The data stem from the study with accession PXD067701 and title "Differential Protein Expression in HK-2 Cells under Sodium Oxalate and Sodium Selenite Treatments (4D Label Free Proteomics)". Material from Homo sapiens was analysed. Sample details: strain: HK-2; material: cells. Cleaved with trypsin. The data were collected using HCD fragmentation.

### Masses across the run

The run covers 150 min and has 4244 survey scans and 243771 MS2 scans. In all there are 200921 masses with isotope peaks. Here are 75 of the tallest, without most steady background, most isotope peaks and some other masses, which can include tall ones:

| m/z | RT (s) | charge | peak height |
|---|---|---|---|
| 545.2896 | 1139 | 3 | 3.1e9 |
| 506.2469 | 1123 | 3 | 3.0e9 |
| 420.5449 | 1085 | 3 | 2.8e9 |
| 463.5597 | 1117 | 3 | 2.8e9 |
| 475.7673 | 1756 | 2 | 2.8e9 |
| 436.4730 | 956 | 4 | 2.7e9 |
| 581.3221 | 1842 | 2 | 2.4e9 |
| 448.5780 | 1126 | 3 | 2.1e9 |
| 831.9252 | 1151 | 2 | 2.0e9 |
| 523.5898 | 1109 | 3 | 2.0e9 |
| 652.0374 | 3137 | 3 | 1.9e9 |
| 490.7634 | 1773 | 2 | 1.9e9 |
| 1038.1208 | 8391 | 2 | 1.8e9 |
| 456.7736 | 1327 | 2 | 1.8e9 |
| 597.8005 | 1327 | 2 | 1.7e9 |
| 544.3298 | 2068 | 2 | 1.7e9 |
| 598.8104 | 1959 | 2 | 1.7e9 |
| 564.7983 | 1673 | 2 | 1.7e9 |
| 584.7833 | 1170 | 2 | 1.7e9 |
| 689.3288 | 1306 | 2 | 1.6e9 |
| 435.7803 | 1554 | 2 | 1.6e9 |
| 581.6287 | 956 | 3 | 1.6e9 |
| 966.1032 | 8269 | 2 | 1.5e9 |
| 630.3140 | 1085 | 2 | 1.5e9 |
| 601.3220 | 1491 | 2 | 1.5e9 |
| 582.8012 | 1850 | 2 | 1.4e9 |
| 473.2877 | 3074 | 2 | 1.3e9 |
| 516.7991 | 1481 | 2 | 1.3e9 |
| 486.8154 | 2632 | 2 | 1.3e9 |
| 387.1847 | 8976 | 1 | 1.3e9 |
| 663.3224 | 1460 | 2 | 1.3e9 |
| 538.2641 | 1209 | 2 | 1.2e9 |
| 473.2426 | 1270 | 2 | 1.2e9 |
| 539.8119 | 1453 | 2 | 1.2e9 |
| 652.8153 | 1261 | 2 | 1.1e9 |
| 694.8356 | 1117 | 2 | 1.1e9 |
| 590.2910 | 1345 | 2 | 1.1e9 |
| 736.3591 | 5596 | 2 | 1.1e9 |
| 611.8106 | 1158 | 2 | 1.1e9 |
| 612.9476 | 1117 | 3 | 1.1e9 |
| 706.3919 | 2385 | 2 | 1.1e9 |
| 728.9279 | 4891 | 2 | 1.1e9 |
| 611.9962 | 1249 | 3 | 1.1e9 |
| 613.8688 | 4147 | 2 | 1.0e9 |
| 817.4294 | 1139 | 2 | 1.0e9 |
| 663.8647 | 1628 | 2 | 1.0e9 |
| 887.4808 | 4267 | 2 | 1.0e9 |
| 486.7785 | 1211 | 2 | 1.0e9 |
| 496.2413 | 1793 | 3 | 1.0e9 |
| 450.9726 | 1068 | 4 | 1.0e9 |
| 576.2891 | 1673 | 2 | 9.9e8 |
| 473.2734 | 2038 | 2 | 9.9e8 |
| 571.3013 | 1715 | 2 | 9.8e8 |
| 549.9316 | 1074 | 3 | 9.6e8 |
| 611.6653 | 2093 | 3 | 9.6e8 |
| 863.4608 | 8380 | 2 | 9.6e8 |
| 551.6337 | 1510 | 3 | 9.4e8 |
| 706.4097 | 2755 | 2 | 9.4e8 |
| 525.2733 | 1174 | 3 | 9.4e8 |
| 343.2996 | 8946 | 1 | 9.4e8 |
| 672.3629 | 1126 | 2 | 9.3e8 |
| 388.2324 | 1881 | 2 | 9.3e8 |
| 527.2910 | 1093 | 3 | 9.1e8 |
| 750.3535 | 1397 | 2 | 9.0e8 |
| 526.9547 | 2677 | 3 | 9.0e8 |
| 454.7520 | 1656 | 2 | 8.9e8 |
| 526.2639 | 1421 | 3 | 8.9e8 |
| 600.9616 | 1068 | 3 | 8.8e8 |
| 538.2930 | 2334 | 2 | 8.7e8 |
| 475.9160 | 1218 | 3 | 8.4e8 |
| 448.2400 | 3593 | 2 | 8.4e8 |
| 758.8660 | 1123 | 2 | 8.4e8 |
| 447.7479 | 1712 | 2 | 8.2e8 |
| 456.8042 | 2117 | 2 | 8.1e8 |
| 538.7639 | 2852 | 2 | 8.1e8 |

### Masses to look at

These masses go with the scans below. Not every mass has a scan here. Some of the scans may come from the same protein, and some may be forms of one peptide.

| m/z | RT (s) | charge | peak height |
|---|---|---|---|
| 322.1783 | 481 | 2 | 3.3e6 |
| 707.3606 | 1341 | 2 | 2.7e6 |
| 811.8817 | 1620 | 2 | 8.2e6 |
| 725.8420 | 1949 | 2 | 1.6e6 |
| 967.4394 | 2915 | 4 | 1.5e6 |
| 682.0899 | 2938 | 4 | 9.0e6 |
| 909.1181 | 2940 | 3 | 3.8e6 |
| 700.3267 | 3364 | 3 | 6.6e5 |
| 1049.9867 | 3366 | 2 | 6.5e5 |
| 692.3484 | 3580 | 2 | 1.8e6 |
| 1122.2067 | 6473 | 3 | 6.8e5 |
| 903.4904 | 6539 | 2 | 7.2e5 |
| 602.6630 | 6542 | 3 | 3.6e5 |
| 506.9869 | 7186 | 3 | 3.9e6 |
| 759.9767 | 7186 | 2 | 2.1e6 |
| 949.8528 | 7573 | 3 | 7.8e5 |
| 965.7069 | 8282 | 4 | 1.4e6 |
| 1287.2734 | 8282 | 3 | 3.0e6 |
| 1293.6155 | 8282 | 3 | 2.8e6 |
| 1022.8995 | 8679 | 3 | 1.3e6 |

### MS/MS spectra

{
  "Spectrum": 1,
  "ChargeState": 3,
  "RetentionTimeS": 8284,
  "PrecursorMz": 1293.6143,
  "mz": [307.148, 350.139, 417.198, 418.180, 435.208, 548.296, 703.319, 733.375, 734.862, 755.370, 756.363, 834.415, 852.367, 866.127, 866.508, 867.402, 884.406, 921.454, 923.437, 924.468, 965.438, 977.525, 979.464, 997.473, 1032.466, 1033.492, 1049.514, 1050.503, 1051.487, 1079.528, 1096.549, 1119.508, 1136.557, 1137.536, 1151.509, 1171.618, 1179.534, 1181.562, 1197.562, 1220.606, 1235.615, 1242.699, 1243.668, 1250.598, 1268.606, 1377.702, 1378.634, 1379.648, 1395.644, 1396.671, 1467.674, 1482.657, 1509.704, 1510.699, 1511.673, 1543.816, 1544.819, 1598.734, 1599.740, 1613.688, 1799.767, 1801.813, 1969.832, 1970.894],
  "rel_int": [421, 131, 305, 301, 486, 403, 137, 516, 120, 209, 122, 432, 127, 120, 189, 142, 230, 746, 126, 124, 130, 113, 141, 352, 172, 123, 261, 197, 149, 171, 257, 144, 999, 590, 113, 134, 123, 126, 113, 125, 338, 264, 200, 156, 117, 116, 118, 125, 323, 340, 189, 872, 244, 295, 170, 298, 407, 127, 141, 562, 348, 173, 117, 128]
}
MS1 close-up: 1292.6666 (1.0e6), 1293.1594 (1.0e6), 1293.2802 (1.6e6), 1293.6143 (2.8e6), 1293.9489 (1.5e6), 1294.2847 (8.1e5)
Possible sequences: {"IYSYAGDNIVTAQAMYEGLWM(ox)SC(cam)VSQSTGQIQC(cam)K at M+3": "60%", "IYSYAGDNIVTAQAM(ox)YEGLWMSC(cam)VSQSTGQIQC(cam)K at M+3": "30%"}
The fragments leave the site open.
Protein: Claudin-1 (CLDN1, O95832)
Peak identities for the first candidate:
307.148	y(2)
435.208	y(3)
548.296	y(4)
733.375	y(6)
834.415	y(7)
921.454	y(8)
1049.514	y(9)
1136.557	y(10)
1235.615	y(11)
1395.644	y(12)
1482.657	y(13)
997.473	b(9)
1096.549	b(10)
1197.562	b(11)
1268.606	b(12)
1396.671	b(13)
1598.734	b(15)
417.198	y(3)-H2O
418.180	y(3)-NH3
1032.466	y(9)-NH3
1119.508	y(10)-NH3
1378.634	y(12)-NH3
979.464	b(9)-H2O
1079.528	b(10)-NH3
1250.598	b(12)-H2O
1379.648	b(13)-NH3
350.139	internal YEG
1599.740	b(15) isotope

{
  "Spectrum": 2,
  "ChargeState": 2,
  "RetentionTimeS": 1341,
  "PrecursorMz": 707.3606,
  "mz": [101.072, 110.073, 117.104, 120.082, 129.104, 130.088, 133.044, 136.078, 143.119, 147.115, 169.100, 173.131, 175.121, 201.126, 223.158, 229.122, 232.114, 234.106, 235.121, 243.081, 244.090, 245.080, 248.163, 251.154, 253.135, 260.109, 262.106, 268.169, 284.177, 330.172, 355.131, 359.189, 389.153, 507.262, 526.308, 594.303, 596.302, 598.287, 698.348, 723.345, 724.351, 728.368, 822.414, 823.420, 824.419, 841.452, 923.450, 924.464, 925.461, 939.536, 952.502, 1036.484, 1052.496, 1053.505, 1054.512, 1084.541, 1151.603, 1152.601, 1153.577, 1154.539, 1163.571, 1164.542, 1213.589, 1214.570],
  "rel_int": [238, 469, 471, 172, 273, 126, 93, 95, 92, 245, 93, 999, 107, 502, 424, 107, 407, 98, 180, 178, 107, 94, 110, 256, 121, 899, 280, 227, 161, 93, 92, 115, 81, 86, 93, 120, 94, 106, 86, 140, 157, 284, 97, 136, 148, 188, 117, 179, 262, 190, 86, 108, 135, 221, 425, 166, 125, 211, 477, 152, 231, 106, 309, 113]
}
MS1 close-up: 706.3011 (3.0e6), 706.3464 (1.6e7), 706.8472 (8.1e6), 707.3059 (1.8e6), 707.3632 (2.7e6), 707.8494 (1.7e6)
Possible sequences: {"HIVEWNVQTC(cam)K": "60%", "other": "40%"}
Protein: WD repeat-containing protein 43 (WDR43, Q15061), if the peptide is right
Peak identities:
147.115	y(1)
1163.571	y(9)
251.154	b(2)
129.104	y(1)-H2O
130.088	y(1)-NH3
223.158	a(2)
698.348	parent-H2O++
101.072	immonium Q
110.073	immonium H
133.044	immonium C(cam)

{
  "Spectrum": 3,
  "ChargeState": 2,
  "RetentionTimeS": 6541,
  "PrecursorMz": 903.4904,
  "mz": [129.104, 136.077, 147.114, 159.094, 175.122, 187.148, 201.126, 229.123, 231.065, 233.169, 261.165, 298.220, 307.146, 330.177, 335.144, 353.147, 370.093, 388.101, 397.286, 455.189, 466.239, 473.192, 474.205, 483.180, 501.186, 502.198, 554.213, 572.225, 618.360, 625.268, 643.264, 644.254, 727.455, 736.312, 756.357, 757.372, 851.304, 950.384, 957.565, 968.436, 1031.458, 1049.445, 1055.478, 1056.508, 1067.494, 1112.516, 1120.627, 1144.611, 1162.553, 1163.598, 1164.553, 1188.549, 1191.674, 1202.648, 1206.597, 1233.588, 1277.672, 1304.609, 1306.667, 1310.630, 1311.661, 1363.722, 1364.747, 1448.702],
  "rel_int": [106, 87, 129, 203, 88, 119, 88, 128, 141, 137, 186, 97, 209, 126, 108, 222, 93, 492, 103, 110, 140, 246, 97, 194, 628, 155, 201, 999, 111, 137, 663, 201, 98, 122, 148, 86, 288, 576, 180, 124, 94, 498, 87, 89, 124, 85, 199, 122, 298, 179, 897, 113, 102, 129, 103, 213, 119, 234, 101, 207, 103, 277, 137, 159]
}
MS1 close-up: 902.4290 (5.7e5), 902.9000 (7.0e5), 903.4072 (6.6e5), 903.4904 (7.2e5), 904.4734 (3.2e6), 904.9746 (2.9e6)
Possible sequences: {"VETIGDAYMVVSGLPVR": "90%"}
Protein: Atrial natriuretic peptide receptor 1 (NPR1, P16066)
Peak identities:
175.122	y(1)
727.455	y(7)
957.565	y(9)
1120.627	y(10)
1191.674	y(11)
1363.722	y(13)
229.123	b(2)
330.177	b(3)
1304.609	b(13)-H2O
201.126	a(2)
136.077	immonium Y

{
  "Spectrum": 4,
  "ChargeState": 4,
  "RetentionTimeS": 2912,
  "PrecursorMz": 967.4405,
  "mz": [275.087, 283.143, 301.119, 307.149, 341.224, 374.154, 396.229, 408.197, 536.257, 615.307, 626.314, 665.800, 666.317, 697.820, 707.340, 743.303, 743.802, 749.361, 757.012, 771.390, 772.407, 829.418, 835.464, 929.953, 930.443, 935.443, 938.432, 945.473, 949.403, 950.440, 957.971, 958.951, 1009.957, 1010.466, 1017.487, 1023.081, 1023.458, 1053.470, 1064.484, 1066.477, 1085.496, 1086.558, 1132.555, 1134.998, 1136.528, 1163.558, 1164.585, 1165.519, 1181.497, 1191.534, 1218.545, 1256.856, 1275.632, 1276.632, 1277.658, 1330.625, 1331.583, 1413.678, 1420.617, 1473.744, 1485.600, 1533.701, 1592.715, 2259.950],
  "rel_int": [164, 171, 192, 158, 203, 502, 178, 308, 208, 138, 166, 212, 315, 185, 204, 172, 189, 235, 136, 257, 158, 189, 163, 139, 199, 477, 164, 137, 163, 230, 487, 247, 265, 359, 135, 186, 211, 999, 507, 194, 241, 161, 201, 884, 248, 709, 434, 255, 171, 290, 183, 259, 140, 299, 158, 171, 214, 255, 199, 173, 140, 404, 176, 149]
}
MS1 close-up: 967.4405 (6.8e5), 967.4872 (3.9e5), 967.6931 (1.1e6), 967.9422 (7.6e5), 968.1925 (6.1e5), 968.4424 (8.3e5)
Possible sequences: {"VNC(cam)IQWHQDSGC(cam)LYSC(cam)SDDKHIVEWNVQTC(cam)K": "99%"}
Protein: WD repeat-containing protein 43 (WDR43, Q15061)
Peak identities:
307.149	y(2)
408.197	y(3)
536.257	y(4)
749.361	y(6)
935.443	y(7)
1064.484	y(8)
1163.558	y(9)
1276.632	y(10)
1413.678	y(11)
707.340	y(11)++
771.390	y(12)++
929.953	y(15)++
1009.957	y(16)++
1053.470	y(17)++
1134.998	y(18)++
757.012	y(18)+++
1191.534	y(19)++
1218.545	y(29)+++
374.154	b(3)
938.432	b(7)
1066.477	b(8)
1181.497	b(9)
1485.600	b(12)
743.303	b(12)++
743.802	b(12)++ isotope
1010.466	y(16)++ isotope

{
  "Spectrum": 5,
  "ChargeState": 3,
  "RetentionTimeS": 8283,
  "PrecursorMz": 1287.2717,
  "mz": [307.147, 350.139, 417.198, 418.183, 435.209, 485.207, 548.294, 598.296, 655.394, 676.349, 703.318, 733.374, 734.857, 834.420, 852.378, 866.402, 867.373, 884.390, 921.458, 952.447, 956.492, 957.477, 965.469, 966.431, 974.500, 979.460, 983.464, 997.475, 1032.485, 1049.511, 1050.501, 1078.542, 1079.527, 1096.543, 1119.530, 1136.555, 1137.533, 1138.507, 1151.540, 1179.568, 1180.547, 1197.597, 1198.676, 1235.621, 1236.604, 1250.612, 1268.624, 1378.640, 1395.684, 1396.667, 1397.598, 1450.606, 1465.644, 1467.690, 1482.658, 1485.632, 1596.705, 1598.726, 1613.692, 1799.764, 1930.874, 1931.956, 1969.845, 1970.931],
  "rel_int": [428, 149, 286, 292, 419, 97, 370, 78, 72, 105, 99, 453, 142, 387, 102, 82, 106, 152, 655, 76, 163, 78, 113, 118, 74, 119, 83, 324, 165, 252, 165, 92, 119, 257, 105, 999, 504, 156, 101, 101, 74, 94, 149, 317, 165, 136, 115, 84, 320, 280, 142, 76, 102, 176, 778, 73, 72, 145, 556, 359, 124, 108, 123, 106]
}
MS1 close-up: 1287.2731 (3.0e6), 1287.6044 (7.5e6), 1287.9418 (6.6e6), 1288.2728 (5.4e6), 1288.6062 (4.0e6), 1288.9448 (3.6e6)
Possible sequences: {"IYSYAGDNIVTAQAMYEGLWMSC(cam)VSQSTGQIQC(cam)K": "99%"}
Protein: Claudin-1 (CLDN1, O95832)
Peak identities:
307.147	y(2)
435.209	y(3)
548.294	y(4)
676.349	y(5)
733.374	y(6)
834.420	y(7)
921.458	y(8)
1049.511	y(9)
1136.555	y(10)
1235.621	y(11)
1482.658	y(13)
1613.692	y(14)
1799.764	y(15)
598.296	b(5)
884.390	b(8)
997.475	b(9)
1096.543	b(10)
1197.597	b(11)
1268.624	b(12)
1396.667	b(13)
1467.690	b(14)
417.198	y(3)-H2O
418.183	y(3)-NH3
1032.485	y(9)-NH3
1119.530	y(10)-NH3
1378.640	y(12)-NH3
1465.644	y(13)-NH3
1596.705	y(14)-NH3
867.373	b(8)-NH3
979.460	b(9)-H2O
1078.542	b(10)-H2O
1079.527	b(10)-NH3
1179.568	b(11)-H2O
1180.547	b(11)-NH3
1250.612	b(12)-H2O
1930.874	b(18)-NH3
350.139	internal YEG
485.207	internal YSYA

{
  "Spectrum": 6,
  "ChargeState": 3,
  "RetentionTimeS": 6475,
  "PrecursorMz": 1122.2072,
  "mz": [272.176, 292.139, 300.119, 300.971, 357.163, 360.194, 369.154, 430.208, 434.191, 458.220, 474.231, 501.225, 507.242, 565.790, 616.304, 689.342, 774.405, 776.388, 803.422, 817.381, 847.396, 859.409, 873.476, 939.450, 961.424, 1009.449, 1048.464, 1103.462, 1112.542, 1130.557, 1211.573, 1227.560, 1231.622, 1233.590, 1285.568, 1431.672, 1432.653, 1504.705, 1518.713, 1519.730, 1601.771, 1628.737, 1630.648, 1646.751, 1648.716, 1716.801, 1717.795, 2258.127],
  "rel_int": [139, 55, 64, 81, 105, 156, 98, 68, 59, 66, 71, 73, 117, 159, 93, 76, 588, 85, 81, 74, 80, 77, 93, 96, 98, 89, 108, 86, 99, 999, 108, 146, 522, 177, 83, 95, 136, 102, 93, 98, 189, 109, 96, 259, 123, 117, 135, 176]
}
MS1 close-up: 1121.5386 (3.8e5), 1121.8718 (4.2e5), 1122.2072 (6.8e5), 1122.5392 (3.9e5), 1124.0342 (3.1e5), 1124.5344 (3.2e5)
Possible sequences: unidentified

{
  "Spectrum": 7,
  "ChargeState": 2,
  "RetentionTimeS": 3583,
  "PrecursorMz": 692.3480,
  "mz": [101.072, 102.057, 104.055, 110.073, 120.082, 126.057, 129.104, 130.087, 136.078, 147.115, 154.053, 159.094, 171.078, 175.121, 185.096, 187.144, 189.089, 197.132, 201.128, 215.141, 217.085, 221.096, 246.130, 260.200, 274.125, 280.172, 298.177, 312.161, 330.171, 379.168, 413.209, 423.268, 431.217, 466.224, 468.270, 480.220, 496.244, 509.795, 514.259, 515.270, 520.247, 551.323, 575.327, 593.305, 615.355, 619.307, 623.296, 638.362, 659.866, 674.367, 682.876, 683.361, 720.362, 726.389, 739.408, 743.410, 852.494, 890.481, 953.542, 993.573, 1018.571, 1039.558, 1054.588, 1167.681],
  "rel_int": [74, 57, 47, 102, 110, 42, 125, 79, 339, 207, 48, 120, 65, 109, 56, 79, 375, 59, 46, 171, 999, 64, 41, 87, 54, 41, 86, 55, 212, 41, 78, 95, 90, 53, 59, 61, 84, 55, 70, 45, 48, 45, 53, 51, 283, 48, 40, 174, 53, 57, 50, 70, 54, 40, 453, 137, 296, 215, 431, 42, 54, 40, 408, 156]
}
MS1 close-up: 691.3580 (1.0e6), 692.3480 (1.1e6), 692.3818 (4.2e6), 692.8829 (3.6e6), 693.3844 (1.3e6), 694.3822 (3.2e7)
Possible sequences: {"YGSWFQPTIER": "85%", "other": "15%"}
Protein: WD repeat-containing protein 43 (WDR43, Q15061)
Peak identities:
175.121	y(1)
615.355	y(5)
743.410	y(6)
890.481	y(7)
221.096	b(2)
726.389	y(6)-NH3
101.072	immonium Q
102.057	immonium E
120.082	immonium F
136.078	immonium Y
159.094	immonium W

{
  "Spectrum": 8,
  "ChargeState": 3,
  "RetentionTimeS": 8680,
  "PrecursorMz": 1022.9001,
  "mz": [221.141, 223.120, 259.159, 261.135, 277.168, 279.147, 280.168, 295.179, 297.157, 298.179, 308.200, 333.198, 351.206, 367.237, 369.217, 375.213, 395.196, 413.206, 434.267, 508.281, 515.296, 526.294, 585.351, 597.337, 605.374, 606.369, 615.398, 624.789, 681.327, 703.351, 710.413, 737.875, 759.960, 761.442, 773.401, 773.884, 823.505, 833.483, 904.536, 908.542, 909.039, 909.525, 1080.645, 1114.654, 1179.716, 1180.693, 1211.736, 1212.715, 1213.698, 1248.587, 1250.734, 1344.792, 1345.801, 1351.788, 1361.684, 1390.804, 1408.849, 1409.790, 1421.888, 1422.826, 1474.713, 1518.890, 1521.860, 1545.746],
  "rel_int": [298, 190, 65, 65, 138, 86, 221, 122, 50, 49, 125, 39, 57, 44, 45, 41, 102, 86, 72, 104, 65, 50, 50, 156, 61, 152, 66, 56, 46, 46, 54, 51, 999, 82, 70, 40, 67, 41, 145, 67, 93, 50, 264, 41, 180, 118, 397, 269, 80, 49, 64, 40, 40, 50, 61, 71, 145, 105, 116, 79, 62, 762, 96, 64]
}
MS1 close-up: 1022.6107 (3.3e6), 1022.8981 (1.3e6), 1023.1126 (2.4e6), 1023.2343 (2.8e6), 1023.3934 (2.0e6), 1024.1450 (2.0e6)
Possible sequences: {"KSEAVGMSNQTDLLALGTAVGSILLYSTVK": "90%"}
Protein: WD repeat-containing protein 43 (WDR43, Q15061)
Peak identities:
434.267	y(4)
597.337	y(5)
710.413	y(6)
823.505	y(7)
1080.645	y(10)
1179.716	y(11)
1250.734	y(12)
1351.788	y(13)
1521.860	y(15)
761.442	y(15)++
703.351	b(7)
624.789	b(12)++
681.327	b(13)++
1474.713	b(14)
737.875	b(14)++
1545.746	b(15)
773.401	b(15)++
1390.804	y(14)-H2O

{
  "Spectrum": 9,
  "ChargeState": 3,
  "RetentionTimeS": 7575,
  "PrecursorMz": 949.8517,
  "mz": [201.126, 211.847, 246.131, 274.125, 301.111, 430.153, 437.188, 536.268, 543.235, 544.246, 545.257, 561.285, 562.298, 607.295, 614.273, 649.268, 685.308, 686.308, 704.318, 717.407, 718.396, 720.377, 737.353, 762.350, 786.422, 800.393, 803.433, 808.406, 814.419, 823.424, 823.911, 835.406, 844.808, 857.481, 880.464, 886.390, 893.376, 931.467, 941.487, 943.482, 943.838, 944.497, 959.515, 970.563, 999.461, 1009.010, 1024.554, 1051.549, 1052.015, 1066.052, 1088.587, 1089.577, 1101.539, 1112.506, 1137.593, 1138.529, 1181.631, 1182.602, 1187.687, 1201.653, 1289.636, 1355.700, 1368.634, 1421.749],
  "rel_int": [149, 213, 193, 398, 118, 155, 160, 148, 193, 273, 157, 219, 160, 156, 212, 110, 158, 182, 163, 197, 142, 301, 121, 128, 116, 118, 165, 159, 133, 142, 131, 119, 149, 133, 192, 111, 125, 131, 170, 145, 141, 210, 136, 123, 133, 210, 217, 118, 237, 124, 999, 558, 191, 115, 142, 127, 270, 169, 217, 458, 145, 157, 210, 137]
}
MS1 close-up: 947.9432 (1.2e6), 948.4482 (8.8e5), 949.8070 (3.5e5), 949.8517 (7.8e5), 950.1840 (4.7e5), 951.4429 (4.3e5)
Possible sequences: {"GEQPPFRPSLALQSHLEELGLLMQR at M+1": "65%", "other": "35%"}
Protein: Atrial natriuretic peptide receptor 1 (NPR1, P16066), if the peptide is right
Peak identities:
717.407	y(6)
1088.587	y(9)
1201.653	y(10)
1421.749	b(13)
823.424	b(15)++
944.497	b(17)++
1009.010	b(18)++
814.419	b(15)-H2O++
943.838	parent-NH3+++

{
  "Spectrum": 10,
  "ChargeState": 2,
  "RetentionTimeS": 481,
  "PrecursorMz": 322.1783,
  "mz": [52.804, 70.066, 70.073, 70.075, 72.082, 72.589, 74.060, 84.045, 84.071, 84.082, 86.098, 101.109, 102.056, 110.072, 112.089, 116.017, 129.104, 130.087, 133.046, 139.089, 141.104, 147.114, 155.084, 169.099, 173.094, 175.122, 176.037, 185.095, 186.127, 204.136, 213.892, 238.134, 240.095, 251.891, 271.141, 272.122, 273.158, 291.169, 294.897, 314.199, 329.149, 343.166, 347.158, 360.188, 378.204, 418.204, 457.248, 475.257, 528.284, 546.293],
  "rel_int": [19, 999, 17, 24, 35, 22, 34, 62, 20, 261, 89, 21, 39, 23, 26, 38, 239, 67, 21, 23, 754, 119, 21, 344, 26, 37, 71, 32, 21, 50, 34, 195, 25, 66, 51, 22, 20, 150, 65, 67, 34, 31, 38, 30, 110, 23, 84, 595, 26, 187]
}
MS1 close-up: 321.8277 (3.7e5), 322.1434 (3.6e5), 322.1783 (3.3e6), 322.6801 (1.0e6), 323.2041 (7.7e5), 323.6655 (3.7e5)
Possible sequences: {"PAPSSGK": "99%"}
Protein: Claudin-1 (CLDN1, O95832)
Peak identities:
147.114	y(1)
204.136	y(2)
291.169	y(3)
378.204	y(4)
475.257	y(5)
238.134	y(5)++
546.293	y(6)
169.099	b(2)
129.104	y(1)-H2O
130.087	y(1)-NH3
186.127	y(2)-H2O
273.158	y(3)-H2O
360.188	y(4)-H2O
457.248	y(5)-H2O
528.284	y(6)-H2O
141.104	a(2)
185.095	internal PS
329.149	internal PSSG
343.166	internal APSS
70.066	immonium P
84.082	immonium K-NH3
101.109	immonium K

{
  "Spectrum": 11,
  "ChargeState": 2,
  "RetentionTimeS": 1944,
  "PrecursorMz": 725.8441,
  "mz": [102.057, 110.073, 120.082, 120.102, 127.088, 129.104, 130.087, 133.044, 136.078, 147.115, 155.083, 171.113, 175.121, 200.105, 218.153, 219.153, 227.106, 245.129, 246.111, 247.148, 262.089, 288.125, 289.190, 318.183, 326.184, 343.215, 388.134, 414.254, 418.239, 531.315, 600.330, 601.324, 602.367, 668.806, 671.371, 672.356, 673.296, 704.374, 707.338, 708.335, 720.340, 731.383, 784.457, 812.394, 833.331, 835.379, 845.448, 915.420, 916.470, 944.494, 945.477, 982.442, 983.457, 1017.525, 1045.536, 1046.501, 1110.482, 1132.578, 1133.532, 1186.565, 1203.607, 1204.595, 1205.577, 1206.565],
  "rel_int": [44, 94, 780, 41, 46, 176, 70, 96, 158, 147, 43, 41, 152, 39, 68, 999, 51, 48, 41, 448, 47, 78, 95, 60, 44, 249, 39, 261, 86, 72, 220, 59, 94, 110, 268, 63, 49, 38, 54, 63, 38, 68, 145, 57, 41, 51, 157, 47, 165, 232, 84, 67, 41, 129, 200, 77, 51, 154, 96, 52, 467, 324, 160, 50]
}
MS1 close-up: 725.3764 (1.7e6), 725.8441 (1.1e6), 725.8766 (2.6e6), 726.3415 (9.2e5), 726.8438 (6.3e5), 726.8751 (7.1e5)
Possible sequences: {"SGTC(cam)TC(cam)LAWAPAR": "99%"}
Protein: WD repeat-containing protein 43 (WDR43, Q15061)
Peak identities:
175.121	y(1)
343.215	y(3)
414.254	y(4)
600.330	y(5)
671.371	y(6)
784.457	y(7)
944.494	y(8)
1045.536	y(9)
1205.577	y(10)
246.111	b(3)
326.184	y(3)-NH3
388.134	b(4)-H2O
833.331	b(8)-H2O
133.044	immonium C(cam)

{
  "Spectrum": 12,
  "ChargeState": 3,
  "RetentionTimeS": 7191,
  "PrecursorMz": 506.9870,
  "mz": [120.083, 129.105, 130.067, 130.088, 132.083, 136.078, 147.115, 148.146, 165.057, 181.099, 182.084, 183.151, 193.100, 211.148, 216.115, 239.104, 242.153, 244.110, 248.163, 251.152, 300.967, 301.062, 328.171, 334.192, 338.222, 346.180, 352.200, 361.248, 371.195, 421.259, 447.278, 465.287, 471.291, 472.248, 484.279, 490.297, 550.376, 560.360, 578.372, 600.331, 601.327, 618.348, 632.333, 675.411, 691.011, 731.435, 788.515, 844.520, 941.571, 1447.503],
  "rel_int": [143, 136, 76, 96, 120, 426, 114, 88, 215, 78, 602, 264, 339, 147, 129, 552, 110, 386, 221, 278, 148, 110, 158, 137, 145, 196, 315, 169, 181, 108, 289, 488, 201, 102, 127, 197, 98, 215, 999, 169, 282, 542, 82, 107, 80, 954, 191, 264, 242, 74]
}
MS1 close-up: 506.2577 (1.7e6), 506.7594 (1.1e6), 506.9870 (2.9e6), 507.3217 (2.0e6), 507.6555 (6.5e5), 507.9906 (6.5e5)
Possible sequences: {"LHTIIPLLQELTK": "99%"}
Protein: WD repeat-containing protein 43 (WDR43, Q15061)
Peak identities:
147.115	y(1)
248.163	y(2)
361.248	y(3)
490.297	y(4)
618.348	y(5)
731.435	y(6)
844.520	y(7)
941.571	y(8)
471.291	y(8)++
251.152	b(2)
352.200	b(3)
465.287	b(4)
578.372	b(5)
675.411	b(6)
338.222	b(6)++
788.515	b(7)
129.105	y(1)-H2O
130.088	y(1)-NH3
600.331	y(5)-H2O
601.327	y(5)-NH3
334.192	b(3)-H2O
447.278	b(4)-H2O
560.360	b(5)-H2O
550.376	a(5)
242.153	internal LQ
371.195	internal LQE
484.279	internal LLQE

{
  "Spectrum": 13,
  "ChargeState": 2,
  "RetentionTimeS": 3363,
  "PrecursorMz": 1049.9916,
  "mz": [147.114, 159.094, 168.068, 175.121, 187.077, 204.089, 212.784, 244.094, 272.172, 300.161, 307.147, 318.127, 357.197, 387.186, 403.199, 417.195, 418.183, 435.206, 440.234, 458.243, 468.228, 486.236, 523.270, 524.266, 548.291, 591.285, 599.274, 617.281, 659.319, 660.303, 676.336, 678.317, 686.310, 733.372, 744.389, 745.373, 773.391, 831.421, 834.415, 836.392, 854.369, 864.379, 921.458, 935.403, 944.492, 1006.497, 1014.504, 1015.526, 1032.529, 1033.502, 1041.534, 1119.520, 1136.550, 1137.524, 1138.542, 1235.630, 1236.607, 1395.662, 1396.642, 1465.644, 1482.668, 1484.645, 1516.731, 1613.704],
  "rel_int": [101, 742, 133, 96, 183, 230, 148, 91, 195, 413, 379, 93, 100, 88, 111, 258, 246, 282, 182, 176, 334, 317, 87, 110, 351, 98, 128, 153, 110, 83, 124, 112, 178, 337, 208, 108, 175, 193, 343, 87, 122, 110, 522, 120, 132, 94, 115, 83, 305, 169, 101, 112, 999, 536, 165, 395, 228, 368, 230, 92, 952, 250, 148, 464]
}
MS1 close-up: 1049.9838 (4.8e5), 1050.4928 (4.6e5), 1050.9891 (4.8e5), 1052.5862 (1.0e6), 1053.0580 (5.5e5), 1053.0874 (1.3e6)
Relative to scan 5, this peptide measures about 1760.82 Da lighter. The peaks in common include that scan's y(4), y(6), y(7), y(8), y(10), y(11), y(13) and y(14).
Possible sequences: {"EGLWMSC(cam)VSQSTGQIQC(cam)K": "99%"}
Protein: Claudin-1 (CLDN1, O95832)
Peak identities:
147.114	y(1)
307.147	y(2)
435.206	y(3)
548.291	y(4)
733.372	y(6)
834.415	y(7)
921.458	y(8)
1136.550	y(10)
1235.630	y(11)
1395.662	y(12)
1482.668	y(13)
1613.704	y(14)
300.161	b(3)
486.236	b(4)
617.281	b(5)
417.195	y(3)-H2O
418.183	y(3)-NH3
659.319	y(5)-NH3
1119.520	y(10)-NH3
1465.644	y(13)-NH3
468.228	b(4)-H2O
599.274	b(5)-H2O
686.310	b(6)-H2O
458.243	a(4)
357.197	internal GLW
159.094	immonium W

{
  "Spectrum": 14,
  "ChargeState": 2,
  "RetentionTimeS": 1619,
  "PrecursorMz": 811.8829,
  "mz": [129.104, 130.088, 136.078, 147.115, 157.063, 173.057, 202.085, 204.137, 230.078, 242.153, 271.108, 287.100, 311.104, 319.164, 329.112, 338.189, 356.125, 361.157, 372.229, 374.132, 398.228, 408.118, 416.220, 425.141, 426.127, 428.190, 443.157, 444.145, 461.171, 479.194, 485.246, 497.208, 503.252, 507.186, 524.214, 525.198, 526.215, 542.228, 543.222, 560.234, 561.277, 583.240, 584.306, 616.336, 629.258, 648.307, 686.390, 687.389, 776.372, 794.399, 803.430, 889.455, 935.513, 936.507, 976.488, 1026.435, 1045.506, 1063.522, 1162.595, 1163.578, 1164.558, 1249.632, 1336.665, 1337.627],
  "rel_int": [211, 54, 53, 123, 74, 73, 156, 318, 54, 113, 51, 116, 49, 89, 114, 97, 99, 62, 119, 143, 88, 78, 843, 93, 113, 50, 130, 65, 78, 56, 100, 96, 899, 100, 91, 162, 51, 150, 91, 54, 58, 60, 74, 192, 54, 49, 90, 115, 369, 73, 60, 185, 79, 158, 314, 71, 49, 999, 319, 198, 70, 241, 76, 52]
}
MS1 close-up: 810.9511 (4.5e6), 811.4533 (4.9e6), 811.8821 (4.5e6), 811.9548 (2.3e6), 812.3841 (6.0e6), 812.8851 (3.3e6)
Possible sequences: {"GDNSSVSSLC(cam)ISPDGK": "99%"}
Protein: WD repeat-containing protein 43 (WDR43, Q15061)
Peak identities:
147.115	y(1)
204.137	y(2)
319.164	y(3)
416.220	y(4)
503.252	y(5)
616.336	y(6)
776.372	y(7)
889.455	y(8)
976.488	y(9)
1063.522	y(10)
1162.595	y(11)
1249.632	y(12)
1336.665	y(13)
173.057	b(2)
287.100	b(3)
374.132	b(4)
461.171	b(5)
560.234	b(6)
129.104	y(1)-H2O
130.088	y(1)-NH3
485.246	y(5)-H2O
1045.506	y(10)-H2O
356.125	b(4)-H2O
443.157	b(5)-H2O
444.145	b(5)-NH3
542.228	b(6)-H2O
629.258	b(7)-H2O
202.085	internal NS
230.078	internal DN
361.157	internal SLC(cam)

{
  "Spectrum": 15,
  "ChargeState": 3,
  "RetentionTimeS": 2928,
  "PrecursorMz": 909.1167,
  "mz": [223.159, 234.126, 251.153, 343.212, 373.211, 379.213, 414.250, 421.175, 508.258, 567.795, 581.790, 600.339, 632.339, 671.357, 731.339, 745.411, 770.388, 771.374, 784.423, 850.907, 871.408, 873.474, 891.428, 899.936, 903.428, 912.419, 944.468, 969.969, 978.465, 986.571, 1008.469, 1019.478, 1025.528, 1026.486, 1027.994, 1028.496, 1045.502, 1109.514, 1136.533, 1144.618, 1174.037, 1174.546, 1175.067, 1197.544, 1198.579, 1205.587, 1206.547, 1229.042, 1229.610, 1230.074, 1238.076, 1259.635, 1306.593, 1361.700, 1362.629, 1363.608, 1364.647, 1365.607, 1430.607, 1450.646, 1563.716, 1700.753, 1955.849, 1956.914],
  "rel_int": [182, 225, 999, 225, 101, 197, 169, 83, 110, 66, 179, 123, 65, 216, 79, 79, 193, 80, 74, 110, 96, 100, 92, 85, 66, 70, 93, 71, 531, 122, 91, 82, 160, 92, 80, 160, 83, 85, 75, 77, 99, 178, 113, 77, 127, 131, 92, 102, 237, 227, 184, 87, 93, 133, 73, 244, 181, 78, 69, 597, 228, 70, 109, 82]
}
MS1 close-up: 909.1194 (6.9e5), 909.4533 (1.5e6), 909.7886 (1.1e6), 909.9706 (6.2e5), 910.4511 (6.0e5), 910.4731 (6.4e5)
Relative to scan 11, this peptide measures about 1274.65 Da heavier. Shared peaks include scan 11's y(3), y(4) and y(6).
Possible sequences: {"LHQEYVPSAHLSGTC(cam)TC(cam)LAWAPAR": "99%"}
Protein: WD repeat-containing protein 43 (WDR43, Q15061)
Peak identities:
343.212	y(3)
414.250	y(4)
671.357	y(6)
944.468	y(8)
1306.593	y(11)
1363.608	y(12)
1450.646	y(13)
1563.716	y(14)
850.907	y(15)++
978.465	y(18)++
1109.514	y(20)++
1174.037	y(21)++
1238.076	y(22)++
871.408	y(23)+++
251.153	b(2)
379.213	b(3)
508.258	b(4)
770.388	b(6)
581.790	b(10)++
891.428	b(16)++
1027.994	b(18)++
1028.496	y(9)-NH3
969.969	y(18)-NH3++
1008.469	b(9)-NH3
1019.478	b(18)-NH3++
223.159	a(2)
903.428	parent-NH3+++
421.175	internal QEY
1174.546	y(21)++ isotope

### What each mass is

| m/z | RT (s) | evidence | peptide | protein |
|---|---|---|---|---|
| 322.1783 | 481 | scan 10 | PAPSSGK | CLDN1 |
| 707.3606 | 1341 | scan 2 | HIVEWNVQTC(cam)K (uncertain) | WDR43, if the peptide is right |
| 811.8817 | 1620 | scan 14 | GDNSSVSSLC(cam)ISPDGK | WDR43 |
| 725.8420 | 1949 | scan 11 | SGTC(cam)TC(cam)LAWAPAR | WDR43 |
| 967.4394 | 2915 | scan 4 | VNC(cam)IQWHQDSGC(cam)LYSC(cam)SDDKHIVEWNVQTC(cam)K | WDR43 |
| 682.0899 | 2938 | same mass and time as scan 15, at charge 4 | LHQEYVPSAHLSGTC(cam)TC(cam)LAWAPAR | WDR43 |
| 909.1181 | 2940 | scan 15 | LHQEYVPSAHLSGTC(cam)TC(cam)LAWAPAR | WDR43 |
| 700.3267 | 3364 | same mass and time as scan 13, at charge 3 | EGLWMSC(cam)VSQSTGQIQC(cam)K | CLDN1 |
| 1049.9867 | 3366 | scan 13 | EGLWMSC(cam)VSQSTGQIQC(cam)K | CLDN1 |
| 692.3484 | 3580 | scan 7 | YGSWFQPTIER | WDR43 |
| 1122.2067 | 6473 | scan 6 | unknown | - |
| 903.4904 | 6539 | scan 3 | VETIGDAYMVVSGLPVR | NPR1 |
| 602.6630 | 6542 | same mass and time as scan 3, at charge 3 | VETIGDAYMVVSGLPVR | NPR1 |
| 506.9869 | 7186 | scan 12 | LHTIIPLLQELTK | WDR43 |
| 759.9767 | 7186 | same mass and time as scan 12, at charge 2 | LHTIIPLLQELTK | WDR43 |
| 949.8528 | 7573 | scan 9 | GEQPPFRPSLALQSHLEELGLLMQR at M+1 (uncertain) | NPR1, if the peptide is right |
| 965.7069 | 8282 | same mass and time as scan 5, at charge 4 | IYSYAGDNIVTAQAMYEGLWMSC(cam)VSQSTGQIQC(cam)K | CLDN1 |
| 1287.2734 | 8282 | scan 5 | IYSYAGDNIVTAQAMYEGLWMSC(cam)VSQSTGQIQC(cam)K | CLDN1 |
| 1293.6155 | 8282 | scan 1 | IYSYAGDNIVTAQAMYEGLWM(ox)SC(cam)VSQSTGQIQC(cam)K at M+3 (site uncertain) | CLDN1 |
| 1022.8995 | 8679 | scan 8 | KSEAVGMSNQTDLLALGTAVGSILLYSTVK | WDR43 |

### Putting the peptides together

- Scans 1, 5, 10 and 13: 3 peptides of Claudin-1 (CLDN1, O95832). These scans cover residues 32-65 and 202-208 of its 211 residues.
- Scans 4, 7, 8, 11, 12, 14 and 15: 7 peptides of WD repeat-containing protein 43 (WDR43, Q15061). These scans cover residues 48-71, 84-113, 129-159, 166-181, 351-361 and 499-511 of its 677 residues. Scan 2 may belong here too.